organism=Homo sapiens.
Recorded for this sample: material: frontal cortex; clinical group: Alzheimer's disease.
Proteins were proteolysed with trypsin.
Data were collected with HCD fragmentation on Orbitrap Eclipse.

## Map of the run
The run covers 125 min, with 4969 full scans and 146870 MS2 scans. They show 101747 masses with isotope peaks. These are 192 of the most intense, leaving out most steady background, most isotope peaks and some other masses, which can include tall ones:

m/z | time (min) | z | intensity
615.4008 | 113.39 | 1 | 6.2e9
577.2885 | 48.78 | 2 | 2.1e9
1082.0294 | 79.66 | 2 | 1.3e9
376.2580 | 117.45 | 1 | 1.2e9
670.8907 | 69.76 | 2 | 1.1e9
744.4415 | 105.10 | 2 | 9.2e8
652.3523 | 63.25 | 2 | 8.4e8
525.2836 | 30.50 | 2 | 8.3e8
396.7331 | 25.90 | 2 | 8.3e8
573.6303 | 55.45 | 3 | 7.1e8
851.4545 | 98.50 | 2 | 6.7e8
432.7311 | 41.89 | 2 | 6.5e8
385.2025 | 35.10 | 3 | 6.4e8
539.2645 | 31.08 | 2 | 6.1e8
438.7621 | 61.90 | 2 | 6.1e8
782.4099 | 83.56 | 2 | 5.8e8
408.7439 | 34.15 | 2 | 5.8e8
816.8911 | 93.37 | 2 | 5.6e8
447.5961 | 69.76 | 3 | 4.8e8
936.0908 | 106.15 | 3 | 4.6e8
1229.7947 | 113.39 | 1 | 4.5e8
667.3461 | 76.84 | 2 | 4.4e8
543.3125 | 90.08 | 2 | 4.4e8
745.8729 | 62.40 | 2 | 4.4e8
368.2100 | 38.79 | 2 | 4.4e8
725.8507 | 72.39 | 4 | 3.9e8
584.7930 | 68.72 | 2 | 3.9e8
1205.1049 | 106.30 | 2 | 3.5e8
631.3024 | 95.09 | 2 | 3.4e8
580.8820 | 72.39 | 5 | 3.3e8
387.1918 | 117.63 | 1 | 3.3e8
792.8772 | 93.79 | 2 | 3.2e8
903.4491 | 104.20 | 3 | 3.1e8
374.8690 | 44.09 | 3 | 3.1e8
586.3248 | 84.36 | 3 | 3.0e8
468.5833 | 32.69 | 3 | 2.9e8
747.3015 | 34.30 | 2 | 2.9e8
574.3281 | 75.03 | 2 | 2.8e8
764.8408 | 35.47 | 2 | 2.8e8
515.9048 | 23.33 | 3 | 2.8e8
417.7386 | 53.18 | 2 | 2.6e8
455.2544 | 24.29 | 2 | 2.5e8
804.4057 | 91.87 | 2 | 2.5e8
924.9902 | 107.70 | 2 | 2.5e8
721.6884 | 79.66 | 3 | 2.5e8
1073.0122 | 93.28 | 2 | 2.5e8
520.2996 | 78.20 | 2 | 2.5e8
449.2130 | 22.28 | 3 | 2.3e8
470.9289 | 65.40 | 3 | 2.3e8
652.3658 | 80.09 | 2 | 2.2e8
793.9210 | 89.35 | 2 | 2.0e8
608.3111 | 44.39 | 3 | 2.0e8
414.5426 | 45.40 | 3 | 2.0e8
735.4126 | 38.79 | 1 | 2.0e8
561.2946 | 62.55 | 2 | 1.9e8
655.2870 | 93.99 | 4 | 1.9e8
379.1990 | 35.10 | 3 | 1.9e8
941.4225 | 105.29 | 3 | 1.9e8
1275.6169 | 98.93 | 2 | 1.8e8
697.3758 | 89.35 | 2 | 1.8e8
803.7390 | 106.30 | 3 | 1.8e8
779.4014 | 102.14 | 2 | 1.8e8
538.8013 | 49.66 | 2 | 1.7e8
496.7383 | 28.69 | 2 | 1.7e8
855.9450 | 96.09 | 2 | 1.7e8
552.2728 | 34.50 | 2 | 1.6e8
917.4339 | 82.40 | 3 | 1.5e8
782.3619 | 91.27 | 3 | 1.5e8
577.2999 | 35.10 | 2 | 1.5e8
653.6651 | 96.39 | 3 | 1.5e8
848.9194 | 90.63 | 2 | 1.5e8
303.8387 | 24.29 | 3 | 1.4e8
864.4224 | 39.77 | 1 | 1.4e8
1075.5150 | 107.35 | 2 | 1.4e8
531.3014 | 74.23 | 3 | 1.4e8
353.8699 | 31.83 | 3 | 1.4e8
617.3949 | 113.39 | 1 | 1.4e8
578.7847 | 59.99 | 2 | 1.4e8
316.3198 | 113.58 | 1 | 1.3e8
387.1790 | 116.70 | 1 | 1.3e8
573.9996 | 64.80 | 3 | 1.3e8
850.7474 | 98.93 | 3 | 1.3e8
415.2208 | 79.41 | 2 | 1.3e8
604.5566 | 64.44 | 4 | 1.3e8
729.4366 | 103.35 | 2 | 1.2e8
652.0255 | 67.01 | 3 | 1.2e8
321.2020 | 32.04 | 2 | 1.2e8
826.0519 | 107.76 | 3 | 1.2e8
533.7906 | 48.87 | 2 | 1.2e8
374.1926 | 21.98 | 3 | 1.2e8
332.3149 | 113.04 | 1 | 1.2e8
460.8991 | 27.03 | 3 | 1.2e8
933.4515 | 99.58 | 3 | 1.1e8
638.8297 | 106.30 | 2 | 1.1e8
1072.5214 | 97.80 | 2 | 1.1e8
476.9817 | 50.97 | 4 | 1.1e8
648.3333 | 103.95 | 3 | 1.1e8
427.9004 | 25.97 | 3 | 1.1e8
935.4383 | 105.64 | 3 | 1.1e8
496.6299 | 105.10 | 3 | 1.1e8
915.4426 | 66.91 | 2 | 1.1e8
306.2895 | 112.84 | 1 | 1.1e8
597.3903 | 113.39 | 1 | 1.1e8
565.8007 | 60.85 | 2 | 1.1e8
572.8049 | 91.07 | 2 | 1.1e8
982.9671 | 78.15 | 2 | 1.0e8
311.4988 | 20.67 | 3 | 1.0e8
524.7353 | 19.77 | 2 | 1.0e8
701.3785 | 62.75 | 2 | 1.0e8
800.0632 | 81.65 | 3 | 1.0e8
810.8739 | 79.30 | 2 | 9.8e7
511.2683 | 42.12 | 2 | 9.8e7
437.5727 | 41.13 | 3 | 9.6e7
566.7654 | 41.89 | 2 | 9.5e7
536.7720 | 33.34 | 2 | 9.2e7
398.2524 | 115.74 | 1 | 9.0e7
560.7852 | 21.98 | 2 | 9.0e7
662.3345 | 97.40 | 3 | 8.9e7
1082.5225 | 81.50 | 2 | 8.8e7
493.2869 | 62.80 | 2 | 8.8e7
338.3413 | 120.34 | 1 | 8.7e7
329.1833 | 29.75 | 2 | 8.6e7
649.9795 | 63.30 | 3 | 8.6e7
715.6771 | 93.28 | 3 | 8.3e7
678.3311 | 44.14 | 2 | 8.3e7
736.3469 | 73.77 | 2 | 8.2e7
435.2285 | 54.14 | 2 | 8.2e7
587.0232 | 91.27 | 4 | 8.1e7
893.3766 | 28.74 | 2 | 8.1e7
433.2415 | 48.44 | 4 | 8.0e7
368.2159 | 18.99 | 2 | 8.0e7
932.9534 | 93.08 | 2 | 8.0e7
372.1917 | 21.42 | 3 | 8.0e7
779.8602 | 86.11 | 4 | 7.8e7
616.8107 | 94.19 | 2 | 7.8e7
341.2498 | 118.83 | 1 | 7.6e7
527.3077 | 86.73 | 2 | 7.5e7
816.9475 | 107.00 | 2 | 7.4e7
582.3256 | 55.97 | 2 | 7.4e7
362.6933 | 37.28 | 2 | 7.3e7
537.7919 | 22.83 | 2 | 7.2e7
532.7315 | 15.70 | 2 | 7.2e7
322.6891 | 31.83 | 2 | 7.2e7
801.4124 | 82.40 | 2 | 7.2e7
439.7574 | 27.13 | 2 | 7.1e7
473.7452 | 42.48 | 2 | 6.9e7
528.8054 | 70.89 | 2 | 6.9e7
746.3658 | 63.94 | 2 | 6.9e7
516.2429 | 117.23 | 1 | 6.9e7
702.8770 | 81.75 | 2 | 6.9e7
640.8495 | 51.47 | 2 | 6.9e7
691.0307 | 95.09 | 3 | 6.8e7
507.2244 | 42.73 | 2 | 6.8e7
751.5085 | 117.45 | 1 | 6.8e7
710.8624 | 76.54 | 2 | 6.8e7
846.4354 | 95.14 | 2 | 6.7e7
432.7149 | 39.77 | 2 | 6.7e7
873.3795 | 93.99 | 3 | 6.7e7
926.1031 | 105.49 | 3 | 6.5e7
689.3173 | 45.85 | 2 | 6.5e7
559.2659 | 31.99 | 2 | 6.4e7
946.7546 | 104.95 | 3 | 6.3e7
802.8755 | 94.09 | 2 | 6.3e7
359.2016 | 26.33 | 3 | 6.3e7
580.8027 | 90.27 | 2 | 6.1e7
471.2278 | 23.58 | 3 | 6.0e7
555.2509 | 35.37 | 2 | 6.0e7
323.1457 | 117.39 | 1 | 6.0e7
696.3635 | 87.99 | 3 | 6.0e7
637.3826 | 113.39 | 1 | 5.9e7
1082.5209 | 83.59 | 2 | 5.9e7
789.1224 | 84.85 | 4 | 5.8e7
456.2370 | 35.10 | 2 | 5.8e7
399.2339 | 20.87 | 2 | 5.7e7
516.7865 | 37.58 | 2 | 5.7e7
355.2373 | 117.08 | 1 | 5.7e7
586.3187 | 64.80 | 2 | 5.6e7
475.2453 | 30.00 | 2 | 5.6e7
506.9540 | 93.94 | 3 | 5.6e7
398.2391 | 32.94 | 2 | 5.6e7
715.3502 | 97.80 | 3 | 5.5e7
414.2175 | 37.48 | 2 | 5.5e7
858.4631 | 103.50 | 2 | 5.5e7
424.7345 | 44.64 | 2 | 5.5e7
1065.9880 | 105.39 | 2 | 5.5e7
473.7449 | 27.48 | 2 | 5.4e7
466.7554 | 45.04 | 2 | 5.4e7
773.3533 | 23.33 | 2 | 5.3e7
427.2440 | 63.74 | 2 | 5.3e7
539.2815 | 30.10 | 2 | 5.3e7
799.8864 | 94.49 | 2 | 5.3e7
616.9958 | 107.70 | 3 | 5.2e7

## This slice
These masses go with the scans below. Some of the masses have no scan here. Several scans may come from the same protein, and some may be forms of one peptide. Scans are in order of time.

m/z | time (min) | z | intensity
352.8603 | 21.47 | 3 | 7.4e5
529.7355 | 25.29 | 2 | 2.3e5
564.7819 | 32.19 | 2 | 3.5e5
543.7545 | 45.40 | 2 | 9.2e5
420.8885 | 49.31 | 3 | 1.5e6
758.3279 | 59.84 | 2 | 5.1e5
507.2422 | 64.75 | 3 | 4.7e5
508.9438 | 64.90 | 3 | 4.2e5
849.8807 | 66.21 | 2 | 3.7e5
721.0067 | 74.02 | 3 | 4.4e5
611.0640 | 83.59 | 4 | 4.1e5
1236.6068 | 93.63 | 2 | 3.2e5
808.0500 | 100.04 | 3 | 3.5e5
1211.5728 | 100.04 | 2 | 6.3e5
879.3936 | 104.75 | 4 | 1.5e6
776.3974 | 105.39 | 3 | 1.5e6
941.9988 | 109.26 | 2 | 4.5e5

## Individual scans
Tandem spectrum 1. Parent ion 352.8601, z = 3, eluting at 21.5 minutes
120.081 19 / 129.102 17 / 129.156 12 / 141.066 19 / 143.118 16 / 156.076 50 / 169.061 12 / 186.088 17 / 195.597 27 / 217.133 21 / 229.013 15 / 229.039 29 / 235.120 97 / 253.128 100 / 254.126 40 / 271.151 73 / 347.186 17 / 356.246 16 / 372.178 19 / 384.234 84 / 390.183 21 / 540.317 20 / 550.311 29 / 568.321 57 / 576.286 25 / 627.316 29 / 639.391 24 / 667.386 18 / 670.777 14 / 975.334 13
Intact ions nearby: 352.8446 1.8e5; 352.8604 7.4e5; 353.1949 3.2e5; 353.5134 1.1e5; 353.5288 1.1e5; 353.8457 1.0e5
Best hit: NRLPSVHPH
Probability: 99%
From: UDP-N-acetylglucosamine--peptide N-acetylglucosaminyltransferase 110 kDa subunit (OGT, O15294)
Peak assignments:
mz,ion
156.08,y(1)
195.60,y(3)^2+
235.12,y(2)-H2O
253.13,y(2)
254.13,b(2)-NH3
271.15,b(2)
347.19,p-NH3^3+
372.18,y(3)-H2O
384.23,b(3)
390.18,y(3)
550.31,b(5)-H2O
568.32,b(5)
576.29,y(5)
639.39,a(6)
667.39,b(6)

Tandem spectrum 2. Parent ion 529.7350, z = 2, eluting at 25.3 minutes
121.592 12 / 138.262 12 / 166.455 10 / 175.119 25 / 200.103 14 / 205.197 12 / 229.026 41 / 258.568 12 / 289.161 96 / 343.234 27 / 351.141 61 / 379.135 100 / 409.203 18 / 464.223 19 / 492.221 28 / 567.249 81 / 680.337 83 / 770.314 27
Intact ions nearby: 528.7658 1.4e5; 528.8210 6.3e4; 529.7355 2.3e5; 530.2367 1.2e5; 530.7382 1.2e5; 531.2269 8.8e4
Best hit: SN[Ammonia-loss]GHIYDNR
Probability: 70%
From: UDP-N-acetylglucosamine--peptide N-acetylglucosaminyltransferase 110 kDa subunit (OGT, O15294), if the peptide is right
Peak assignments:
mz,ion
175.12,y(1)
289.16,y(2)
351.14,a(4)
379.14,b(4)
409.20,y(6)^2+
464.22,a(5)
492.22,b(5)
567.25,y(4)
680.34,y(5)
770.31,b(7)

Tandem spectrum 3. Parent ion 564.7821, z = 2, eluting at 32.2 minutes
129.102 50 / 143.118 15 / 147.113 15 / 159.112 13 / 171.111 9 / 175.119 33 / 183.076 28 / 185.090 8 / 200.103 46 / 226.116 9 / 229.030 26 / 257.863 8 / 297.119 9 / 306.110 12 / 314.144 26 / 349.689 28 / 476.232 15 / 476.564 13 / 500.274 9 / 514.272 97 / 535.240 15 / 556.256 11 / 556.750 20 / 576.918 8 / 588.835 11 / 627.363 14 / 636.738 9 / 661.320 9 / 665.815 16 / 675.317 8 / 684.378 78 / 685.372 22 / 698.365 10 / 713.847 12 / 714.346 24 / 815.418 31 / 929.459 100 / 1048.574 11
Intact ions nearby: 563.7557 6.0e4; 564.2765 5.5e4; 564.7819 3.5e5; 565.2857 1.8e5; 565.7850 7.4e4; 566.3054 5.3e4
Best hit: AQNMGLPQNR
Probability: 99%
From: UDP-N-acetylglucosamine--peptide N-acetylglucosaminyltransferase 110 kDa subunit (OGT, O15294)
Peak assignments:
mz,ion
143.12,int. GL-CO
171.11,int. GL
175.12,y(1)
183.08,b(2)-NH3
200.10,b(2)
226.12,int. PQ
297.12,b(3)-NH3
314.14,b(3)
514.27,y(4)
684.38,y(6)
815.42,y(7)
929.46,y(8)

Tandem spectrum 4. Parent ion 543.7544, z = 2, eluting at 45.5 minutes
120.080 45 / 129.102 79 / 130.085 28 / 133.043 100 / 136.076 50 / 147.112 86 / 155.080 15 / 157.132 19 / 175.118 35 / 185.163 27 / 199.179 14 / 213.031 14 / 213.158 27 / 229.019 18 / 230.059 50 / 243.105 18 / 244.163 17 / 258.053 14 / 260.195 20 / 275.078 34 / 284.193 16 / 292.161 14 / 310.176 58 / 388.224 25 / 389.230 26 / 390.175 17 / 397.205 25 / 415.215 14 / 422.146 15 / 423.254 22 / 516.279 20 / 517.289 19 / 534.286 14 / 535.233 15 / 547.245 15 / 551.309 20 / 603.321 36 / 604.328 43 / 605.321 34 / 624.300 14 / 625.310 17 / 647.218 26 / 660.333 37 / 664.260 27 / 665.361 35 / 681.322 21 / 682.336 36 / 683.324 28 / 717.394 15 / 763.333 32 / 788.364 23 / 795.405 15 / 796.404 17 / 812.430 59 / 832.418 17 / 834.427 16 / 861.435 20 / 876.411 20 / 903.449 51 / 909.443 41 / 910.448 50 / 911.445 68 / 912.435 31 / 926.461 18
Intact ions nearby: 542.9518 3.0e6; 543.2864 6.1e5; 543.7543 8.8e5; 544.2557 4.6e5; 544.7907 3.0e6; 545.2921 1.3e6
Best hit: C[Carbamidomethyl]NFNQLYK
Probability: 99%
From: UDP-N-acetylglucosamine--peptide N-acetylglucosaminyltransferase 110 kDa subunit (OGT, O15294)
Peak assignments:
mz,ion
120.08,imm(F)
129.10,y(1)-H2O
130.09,y(1)-NH3
133.04,a(1)
136.08,imm(Y)
147.11,y(1)
258.05,b(2)-NH3
275.08,b(2)
310.18,y(2)
390.18,int. FNQ
422.15,b(3)
423.25,y(3)
534.29,y(4)-NH3
535.23,p-NH3^2+
551.31,y(4)
647.22,b(5)-NH3
664.26,b(5)
665.36,y(5)
795.41,y(6)-NH3
812.43,y(6)
909.44,y(7)-NH3
926.46,y(7)

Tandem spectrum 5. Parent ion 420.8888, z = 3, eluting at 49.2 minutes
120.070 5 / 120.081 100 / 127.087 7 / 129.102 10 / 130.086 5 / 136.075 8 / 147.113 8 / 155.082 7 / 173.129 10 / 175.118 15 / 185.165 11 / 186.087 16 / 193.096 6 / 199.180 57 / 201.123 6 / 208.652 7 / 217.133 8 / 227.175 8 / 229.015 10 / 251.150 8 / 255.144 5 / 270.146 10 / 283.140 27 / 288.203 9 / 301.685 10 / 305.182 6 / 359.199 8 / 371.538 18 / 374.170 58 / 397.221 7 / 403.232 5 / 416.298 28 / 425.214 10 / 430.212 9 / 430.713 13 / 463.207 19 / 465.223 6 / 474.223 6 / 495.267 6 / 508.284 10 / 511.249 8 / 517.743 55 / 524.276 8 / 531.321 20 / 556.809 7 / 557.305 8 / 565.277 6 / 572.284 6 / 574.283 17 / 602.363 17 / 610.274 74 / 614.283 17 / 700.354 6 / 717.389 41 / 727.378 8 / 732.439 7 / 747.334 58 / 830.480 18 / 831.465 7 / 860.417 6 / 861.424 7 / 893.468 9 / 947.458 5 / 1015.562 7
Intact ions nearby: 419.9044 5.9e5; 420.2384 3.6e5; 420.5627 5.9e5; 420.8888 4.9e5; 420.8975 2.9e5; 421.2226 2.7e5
Best hit: LLSSIHFQC[Carbamidomethyl]R
Probability: 99%
From: UDP-N-acetylglucosamine--peptide N-acetylglucosaminyltransferase 110 kDa subunit (OGT, O15294)
Peak assignments:
mz,ion
120.08,imm(F)
173.13,int. LS-CO
175.12,y(1)
199.18,a(2)
201.12,int. LS
227.18,b(2)
251.15,int. IH
374.17,y(5)^2+
425.21,int. SSIH
430.71,y(6)^2+
463.21,y(3)
465.22,y(7)-H2O^2+
474.22,y(7)^2+
517.74,y(8)^2+
565.28,y(9)-H2O^2+
574.28,y(9)^2+
610.27,y(4)
747.33,y(5)
860.42,y(6)
947.46,y(7)

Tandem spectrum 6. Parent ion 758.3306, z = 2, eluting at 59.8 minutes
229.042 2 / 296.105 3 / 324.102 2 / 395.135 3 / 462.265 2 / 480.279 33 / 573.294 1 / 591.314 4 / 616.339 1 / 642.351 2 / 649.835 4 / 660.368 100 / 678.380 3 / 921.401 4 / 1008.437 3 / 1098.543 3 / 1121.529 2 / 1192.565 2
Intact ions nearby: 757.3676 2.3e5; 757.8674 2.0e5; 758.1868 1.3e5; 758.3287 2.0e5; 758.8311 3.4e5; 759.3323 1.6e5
Best hit: C[Carbamidomethyl]YALSPDDGTNFR
Probability: 90%
From: UDP-N-acetylglucosamine--peptide N-acetylglucosaminyltransferase 110 kDa subunit (OGT, O15294)
Peak assignments:
mz,ion
296.11,a(2)
324.10,b(2)
395.14,b(3)
921.40,y(8)
1008.44,y(9)
1121.53,y(10)
1192.57,y(11)

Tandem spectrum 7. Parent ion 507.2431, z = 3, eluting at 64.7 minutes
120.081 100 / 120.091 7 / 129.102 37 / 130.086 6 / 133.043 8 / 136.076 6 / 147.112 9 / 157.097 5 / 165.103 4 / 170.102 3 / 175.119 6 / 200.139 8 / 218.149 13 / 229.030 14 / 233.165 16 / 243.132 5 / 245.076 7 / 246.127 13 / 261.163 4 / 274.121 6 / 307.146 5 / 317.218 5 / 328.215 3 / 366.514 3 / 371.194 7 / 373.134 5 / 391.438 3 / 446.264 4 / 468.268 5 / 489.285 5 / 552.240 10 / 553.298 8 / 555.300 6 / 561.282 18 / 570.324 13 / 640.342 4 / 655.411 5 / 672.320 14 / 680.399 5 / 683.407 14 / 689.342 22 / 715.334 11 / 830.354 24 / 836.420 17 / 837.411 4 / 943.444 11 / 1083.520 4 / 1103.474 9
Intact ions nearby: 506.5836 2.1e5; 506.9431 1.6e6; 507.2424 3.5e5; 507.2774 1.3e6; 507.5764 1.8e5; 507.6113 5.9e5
Best hit: GVFLC[Carbamidomethyl]IDC[Carbamidomethyl]SGVHR
Probability: 99%
From: ADP-ribosylation factor GTPase-activating protein 2 (ARFGAP2, Q8N6H7)
Peak assignments:
mz,ion
120.08,imm(F)
129.10,a(2)
133.04,imm(C(cam))
157.10,b(2)
175.12,y(1)
246.13,int. LC[Carbamidomethyl]-CO
274.12,int. LC[Carbamidomethyl]
468.27,y(4)
552.24,y(9)^2+
555.30,y(5)
715.33,y(6)
830.35,y(7)
943.44,y(8)
1103.47,y(9)

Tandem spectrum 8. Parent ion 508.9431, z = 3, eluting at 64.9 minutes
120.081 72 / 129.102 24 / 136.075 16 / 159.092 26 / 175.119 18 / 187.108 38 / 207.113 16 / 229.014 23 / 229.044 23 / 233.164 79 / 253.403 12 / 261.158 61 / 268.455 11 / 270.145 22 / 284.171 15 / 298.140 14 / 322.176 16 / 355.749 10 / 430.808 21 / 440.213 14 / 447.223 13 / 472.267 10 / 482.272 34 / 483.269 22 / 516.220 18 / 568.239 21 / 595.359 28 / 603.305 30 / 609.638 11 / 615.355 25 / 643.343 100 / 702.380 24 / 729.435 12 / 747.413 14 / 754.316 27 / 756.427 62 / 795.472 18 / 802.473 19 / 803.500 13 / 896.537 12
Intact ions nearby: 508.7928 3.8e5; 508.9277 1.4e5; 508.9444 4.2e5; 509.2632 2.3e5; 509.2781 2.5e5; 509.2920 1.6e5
Best hit: LC[Carbamidomethyl]NQITSLLPTHK
Probability: 90%
From: Sacsin (SACS, Q9NZJ4)
Peak assignments:
mz,ion
129.10,y(1)-H2O
284.17,y(2)
482.27,y(4)
516.22,b(4)
595.36,y(5)
795.47,y(7)
896.54,y(8)

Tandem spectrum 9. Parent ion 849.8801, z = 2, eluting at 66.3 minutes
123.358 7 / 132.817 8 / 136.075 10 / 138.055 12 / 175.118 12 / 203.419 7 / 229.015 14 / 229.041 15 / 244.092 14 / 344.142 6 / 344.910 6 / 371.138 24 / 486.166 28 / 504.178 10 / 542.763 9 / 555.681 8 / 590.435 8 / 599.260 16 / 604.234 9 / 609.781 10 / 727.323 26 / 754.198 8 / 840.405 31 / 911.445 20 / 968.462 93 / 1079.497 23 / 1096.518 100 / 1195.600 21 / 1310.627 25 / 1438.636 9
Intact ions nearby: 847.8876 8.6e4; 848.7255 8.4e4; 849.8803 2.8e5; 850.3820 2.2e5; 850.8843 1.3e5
Best hit: EMQDVQGALQC[Carbamidomethyl]YTR
Probability: 99%
From: UDP-N-acetylglucosamine--peptide N-acetylglucosaminyltransferase 110 kDa subunit (OGT, O15294)
Peak assignments:
mz,ion
136.08,imm(Y)
175.12,y(1)
244.09,int. QD
371.14,b(3)-H2O
486.17,b(4)-H2O
504.18,b(4)
599.26,y(4)
727.32,y(5)
840.41,y(6)
911.45,y(7)
968.46,y(8)
1079.50,y(9)-NH3
1096.52,y(9)
1195.60,y(10)
1310.63,y(11)

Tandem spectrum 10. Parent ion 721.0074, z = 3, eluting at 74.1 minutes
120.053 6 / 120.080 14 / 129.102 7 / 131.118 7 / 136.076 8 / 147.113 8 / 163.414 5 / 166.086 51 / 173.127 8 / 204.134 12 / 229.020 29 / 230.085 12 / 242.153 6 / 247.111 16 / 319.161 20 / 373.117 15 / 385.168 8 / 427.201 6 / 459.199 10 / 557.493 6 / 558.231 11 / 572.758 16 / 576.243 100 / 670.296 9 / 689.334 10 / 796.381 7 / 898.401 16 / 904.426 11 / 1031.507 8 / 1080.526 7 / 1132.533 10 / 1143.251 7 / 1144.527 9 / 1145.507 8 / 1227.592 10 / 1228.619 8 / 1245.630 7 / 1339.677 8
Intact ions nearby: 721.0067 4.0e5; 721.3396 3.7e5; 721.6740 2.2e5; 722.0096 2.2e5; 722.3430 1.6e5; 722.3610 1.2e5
Best hit: VM[Oxidation]AEANHFIDLSQIPC[Carbamidomethyl]N[Deamidated]GK
Probability: 99%
From: UDP-N-acetylglucosamine--peptide N-acetylglucosaminyltransferase 110 kDa subunit (OGT, O15294)
Peak assignments:
mz,ion
120.08,imm(F)
129.10,y(1)-H2O
147.11,y(1)
204.13,y(2)
247.11,b(2)
319.16,y(3)
373.12,int. PC[Carbamidomethyl]N[Deamidated]
385.17,b(7)^2+
572.76,b(10)^2+
576.24,y(5)
689.33,y(6)
898.40,b(8)-H2O
904.43,y(8)
1132.53,y(10)
1144.53,b(10)
1227.59,y(11)-H2O
1245.63,y(11)

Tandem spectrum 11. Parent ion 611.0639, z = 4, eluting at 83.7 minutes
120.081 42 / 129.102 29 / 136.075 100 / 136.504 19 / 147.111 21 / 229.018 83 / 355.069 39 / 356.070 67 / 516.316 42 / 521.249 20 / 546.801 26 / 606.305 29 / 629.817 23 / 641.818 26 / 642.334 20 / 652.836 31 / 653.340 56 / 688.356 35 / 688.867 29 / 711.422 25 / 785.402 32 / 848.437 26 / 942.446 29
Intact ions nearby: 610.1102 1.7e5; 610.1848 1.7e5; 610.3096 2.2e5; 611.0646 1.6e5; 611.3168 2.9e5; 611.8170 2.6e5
Best hit: RAIELQPHFPDAYC[Carbamidomethyl]NLANALK
Probability: 90%
From: UDP-N-acetylglucosamine--peptide N-acetylglucosaminyltransferase 110 kDa subunit (OGT, O15294)
Peak assignments:
mz,ion
120.08,imm(F)
129.10,y(1)-H2O
136.08,imm(Y)
147.11,y(1)
516.32,y(5)
546.80,b(9)^2+
652.84,b(11)^2+
688.36,b(12)^2+
711.42,b(6)

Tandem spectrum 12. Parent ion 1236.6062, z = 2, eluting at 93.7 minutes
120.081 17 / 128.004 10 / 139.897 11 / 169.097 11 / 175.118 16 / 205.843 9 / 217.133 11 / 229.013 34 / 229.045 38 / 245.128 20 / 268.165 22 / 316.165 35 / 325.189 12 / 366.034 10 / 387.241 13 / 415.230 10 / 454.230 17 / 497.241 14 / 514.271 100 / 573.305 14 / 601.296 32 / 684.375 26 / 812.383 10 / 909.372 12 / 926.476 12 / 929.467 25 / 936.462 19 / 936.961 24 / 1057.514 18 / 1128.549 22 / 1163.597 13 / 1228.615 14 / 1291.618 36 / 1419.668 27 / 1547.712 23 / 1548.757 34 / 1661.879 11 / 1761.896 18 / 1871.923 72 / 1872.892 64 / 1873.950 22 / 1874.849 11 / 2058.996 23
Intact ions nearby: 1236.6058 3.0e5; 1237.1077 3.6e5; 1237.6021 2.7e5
Against scan 3, this peptide measures about 1343.65 Da heavier. Shared peaks include scan 3's y(1), y(4), y(6) and y(8).
Best hit: FPAVGEPNIQQYAQNMGLPQNR
Probability: 99%
From: UDP-N-acetylglucosamine--peptide N-acetylglucosaminyltransferase 110 kDa subunit (OGT, O15294)
Peak assignments:
mz,ion
120.08,imm(F)
169.10,int. PA
175.12,y(1)
217.13,a(2)
245.13,b(2)
268.17,int. PAV
316.17,b(3)
325.19,int. PNI
415.23,b(4)
454.23,int. EPNI
497.24,y(4)-NH3
514.27,y(4)
601.30,b(6)
684.38,y(6)
812.38,b(8)
929.47,y(8)
936.46,y(16)^2+
936.96,y(16)^2+ isotope
1057.51,y(9)
1128.55,y(10)
1163.60,b(11)-H2O
1291.62,y(11)
1419.67,y(12)
1547.71,y(13)
1871.92,y(16)

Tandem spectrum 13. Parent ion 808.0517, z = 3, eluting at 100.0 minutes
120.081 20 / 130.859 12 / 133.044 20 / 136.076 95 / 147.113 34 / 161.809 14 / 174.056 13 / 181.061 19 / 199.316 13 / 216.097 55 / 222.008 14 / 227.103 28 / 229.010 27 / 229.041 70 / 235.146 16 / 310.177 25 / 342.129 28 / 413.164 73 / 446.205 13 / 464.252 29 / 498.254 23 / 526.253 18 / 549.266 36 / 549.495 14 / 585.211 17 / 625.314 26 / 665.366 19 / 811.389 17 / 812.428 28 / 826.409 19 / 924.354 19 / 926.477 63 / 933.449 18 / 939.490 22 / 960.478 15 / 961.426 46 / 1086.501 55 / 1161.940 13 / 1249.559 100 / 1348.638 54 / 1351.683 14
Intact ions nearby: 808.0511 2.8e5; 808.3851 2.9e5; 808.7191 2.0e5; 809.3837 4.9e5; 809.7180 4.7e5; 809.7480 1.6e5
Relative to scan 4, the neutral mass is about 1335.64 Da heavier. Shared peaks include that scan's y(1), y(2), y(5), y(6) and y(7).
Best hit: SQYGLPEDAIVYC[Carbamidomethyl]NFNQLYK
Probability: 99%
From: UDP-N-acetylglucosamine--peptide N-acetylglucosaminyltransferase 110 kDa subunit (OGT, O15294)
Peak assignments:
mz,ion
120.08,imm(F)
133.04,imm(C(cam))
136.08,imm(Y)
147.11,y(1)
216.10,b(2)
227.10,int. PE
310.18,y(2)
342.13,int. PED
413.16,int. PEDA
526.25,int. PEDAI
549.27,b(5)
585.21,int. YC[Carbamidomethyl]NF
665.37,y(5)
812.43,y(6)
926.48,y(7)
961.43,b(9)
1086.50,y(8)
1249.56,y(9)
1348.64,y(10)

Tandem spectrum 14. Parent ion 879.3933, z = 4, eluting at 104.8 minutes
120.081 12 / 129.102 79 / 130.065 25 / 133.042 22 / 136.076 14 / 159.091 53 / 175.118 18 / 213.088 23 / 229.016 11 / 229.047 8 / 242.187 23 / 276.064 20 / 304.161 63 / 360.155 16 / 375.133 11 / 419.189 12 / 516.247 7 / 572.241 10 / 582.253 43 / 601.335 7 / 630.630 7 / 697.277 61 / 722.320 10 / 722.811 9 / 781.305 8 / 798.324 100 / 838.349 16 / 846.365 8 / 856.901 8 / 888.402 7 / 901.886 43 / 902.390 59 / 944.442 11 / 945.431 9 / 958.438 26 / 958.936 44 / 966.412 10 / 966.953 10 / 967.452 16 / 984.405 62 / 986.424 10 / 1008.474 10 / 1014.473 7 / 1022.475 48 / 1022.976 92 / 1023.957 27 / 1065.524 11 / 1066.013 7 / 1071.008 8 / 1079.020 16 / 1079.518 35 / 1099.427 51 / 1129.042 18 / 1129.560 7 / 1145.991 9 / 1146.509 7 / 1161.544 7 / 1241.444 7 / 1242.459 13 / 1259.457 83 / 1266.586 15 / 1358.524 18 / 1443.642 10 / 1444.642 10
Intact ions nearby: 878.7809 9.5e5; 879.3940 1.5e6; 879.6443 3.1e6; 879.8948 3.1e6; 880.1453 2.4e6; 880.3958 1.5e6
Best hit: LKPDFPDAYC[Carbamidomethyl]NLAHC[Carbamidomethyl]LQIVC[Carbamidomethyl]DWTDYDER
Probability: 98%
From: UDP-N-acetylglucosamine--peptide N-acetylglucosaminyltransferase 110 kDa subunit (OGT, O15294)
Peak assignments:
mz,ion
120.08,imm(F)
133.04,imm(C(cam))
136.08,imm(Y)
159.09,imm(W)
175.12,y(1)
213.09,int. PD
242.19,b(2)
276.06,int. C[Carbamidomethyl]D
304.16,y(2)
360.16,int. PDF
375.13,int. VC[Carbamidomethyl]D
419.19,y(3)
582.25,y(4)
601.34,b(5)
697.28,y(5)
781.31,y(6)-NH3
798.32,y(6)
901.89,b(15)^2+
902.39,b(15)^2+ isotope
958.44,b(16)^2+
958.94,b(16)^2+ isotope
966.41,y(7)-H2O
984.41,y(7)
1022.48,b(17)^2+
1022.98,b(17)^2+ isotope
1079.02,b(18)^2+
1079.52,b(18)^2+ isotope
1099.43,y(8)
1145.99,y(18)-NH3^2+
1241.44,y(9)-H2O
1242.46,y(9)-NH3
1259.46,y(9)
1358.52,y(10)

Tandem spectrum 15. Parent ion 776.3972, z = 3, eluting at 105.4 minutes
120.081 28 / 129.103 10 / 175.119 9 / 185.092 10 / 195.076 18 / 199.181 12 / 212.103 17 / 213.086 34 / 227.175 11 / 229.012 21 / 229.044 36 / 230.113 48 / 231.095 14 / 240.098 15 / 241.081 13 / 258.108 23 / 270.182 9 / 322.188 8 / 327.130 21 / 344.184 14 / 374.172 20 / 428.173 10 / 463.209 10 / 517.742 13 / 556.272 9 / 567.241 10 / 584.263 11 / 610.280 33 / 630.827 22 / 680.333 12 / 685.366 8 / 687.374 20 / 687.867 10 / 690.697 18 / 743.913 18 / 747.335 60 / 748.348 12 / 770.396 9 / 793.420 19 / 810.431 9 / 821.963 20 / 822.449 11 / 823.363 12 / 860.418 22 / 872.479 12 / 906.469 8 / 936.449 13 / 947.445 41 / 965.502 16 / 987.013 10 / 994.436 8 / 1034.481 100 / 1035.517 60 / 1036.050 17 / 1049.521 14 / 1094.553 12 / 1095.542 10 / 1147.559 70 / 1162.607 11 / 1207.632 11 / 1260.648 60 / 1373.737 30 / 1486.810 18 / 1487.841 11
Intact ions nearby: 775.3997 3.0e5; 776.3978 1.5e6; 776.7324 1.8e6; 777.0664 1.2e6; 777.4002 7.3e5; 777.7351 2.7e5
Against scan 5, the neutral mass is about 1066.53 Da heavier. Shared peaks include scan 5's y(1), y(3), y(4), y(5), y(5)^2+, y(6), y(7) and y(8)^2+.
Best hit: QEPDNTGVLLLLSSIHFQC[Carbamidomethyl]R
Probability: 99%
From: UDP-N-acetylglucosamine--peptide N-acetylglucosaminyltransferase 110 kDa subunit (OGT, O15294)
Peak assignments:
mz,ion
120.08,imm(F)
175.12,y(1)
185.09,int. PD-CO
199.18,int. LL-CO
213.09,int. PD
227.18,int. LL
230.11,a(2)
240.10,b(2)-H2O
241.08,b(2)-NH3
258.11,b(2)
270.18,int. GVL
327.13,int. PDN
374.17,y(5)^2+
463.21,y(3)
517.74,y(8)^2+
584.26,int. PDNTGV
610.28,y(4)
630.83,y(10)^2+
687.37,y(11)^2+
690.70,y(18)^3+
743.91,y(12)^2+
747.34,y(5)
770.40,p-H2O^3+
821.96,y(14)^2+
823.36,b(8)-H2O
860.42,y(6)
872.48,y(15)^2+
936.45,b(9)-H2O
947.45,y(7)
987.01,y(17)^2+
1034.48,y(8)
1049.52,b(10)-H2O
1147.56,y(9)
1162.61,b(11)-H2O
1260.65,y(10)
1373.74,y(11)
1486.81,y(12)

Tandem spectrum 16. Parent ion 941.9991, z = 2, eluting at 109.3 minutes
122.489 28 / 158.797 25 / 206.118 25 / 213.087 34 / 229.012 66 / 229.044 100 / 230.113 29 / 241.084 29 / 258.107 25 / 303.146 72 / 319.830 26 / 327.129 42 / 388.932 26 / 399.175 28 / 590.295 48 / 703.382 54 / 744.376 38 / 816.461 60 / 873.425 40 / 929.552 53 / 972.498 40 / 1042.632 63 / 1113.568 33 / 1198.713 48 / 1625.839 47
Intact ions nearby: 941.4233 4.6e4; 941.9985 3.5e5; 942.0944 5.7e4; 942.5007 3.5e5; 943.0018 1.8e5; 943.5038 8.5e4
Compared with scan 15, the neutral mass is about 444.19 Da lighter. The peaks in common include that scan's b(2). Moved by the same mass: scan 15's y(5) to 303.15 (y(2) here), y(8) to 590.30 (y(5) here), y(9) to 703.38 (y(6) here), y(10) to 816.46 (y(7) here), y(11) to 929.55 (y(8) here).
Best hit: QEPDNTGVLLLLSSIHF
Probability: 99%
From: UDP-N-acetylglucosamine--peptide N-acetylglucosaminyltransferase 110 kDa subunit (OGT, O15294)
Peak assignments:
mz,ion
213.09,int. PD
230.11,a(2)
241.08,b(2)-NH3
258.11,b(2)
303.15,y(2)
327.13,int. PDN
590.30,y(5)
703.38,y(6)
816.46,y(7)
929.55,y(8)
1042.63,y(9)
1198.71,y(11)

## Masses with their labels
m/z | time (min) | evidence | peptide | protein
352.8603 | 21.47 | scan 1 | NRLPSVHPH | OGT
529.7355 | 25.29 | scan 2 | SN[Ammonia-loss]GHIYDNR (uncertain) | OGT, if the peptide is right
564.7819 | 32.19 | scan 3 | AQNMGLPQNR | OGT
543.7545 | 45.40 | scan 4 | C[Carbamidomethyl]NFNQLYK | OGT
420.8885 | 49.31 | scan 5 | LLSSIHFQC[Carbamidomethyl]R | OGT
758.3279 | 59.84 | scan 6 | C[Carbamidomethyl]YALSPDDGTNFR | OGT
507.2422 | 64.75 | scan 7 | GVFLC[Carbamidomethyl]IDC[Carbamidomethyl]SGVHR | ARFGAP2
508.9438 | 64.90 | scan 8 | LC[Carbamidomethyl]NQITSLLPTHK | SACS
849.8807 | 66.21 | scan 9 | EMQDVQGALQC[Carbamidomethyl]YTR | OGT
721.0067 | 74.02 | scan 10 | VM[Oxidation]AEANHFIDLSQIPC[Carbamidomethyl]N[Deamidated]GK | OGT
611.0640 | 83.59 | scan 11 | RAIELQPHFPDAYC[Carbamidomethyl]NLANALK | OGT
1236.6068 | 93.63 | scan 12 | FPAVGEPNIQQYAQNMGLPQNR | OGT
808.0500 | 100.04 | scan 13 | SQYGLPEDAIVYC[Carbamidomethyl]NFNQLYK | OGT
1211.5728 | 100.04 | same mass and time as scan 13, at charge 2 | SQYGLPEDAIVYC[Carbamidomethyl]NFNQLYK | OGT
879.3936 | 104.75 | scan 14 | LKPDFPDAYC[Carbamidomethyl]NLAHC[Carbamidomethyl]LQIVC[Carbamidomethyl]DWTDYDER | OGT
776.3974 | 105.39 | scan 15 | QEPDNTGVLLLLSSIHFQC[Carbamidomethyl]R | OGT
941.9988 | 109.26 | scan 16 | QEPDNTGVLLLLSSIHF | OGT

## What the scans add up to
- Scans 1, 3, 4, 5, 6, 9, 10, 11, 12, 13, 14, 15 and 16: 13 peptides of UDP-N-acetylglucosamine--peptide N-acetylglucosaminyltransferase 110 kDa subunit (OGT, O15294). These scans cover residues 50-69, 284-304, 407-420, 458-485, 500-508, 590-602, 605-623, 833-852 and 878-899 of its 1046 residues. Scan 2 may belong here too.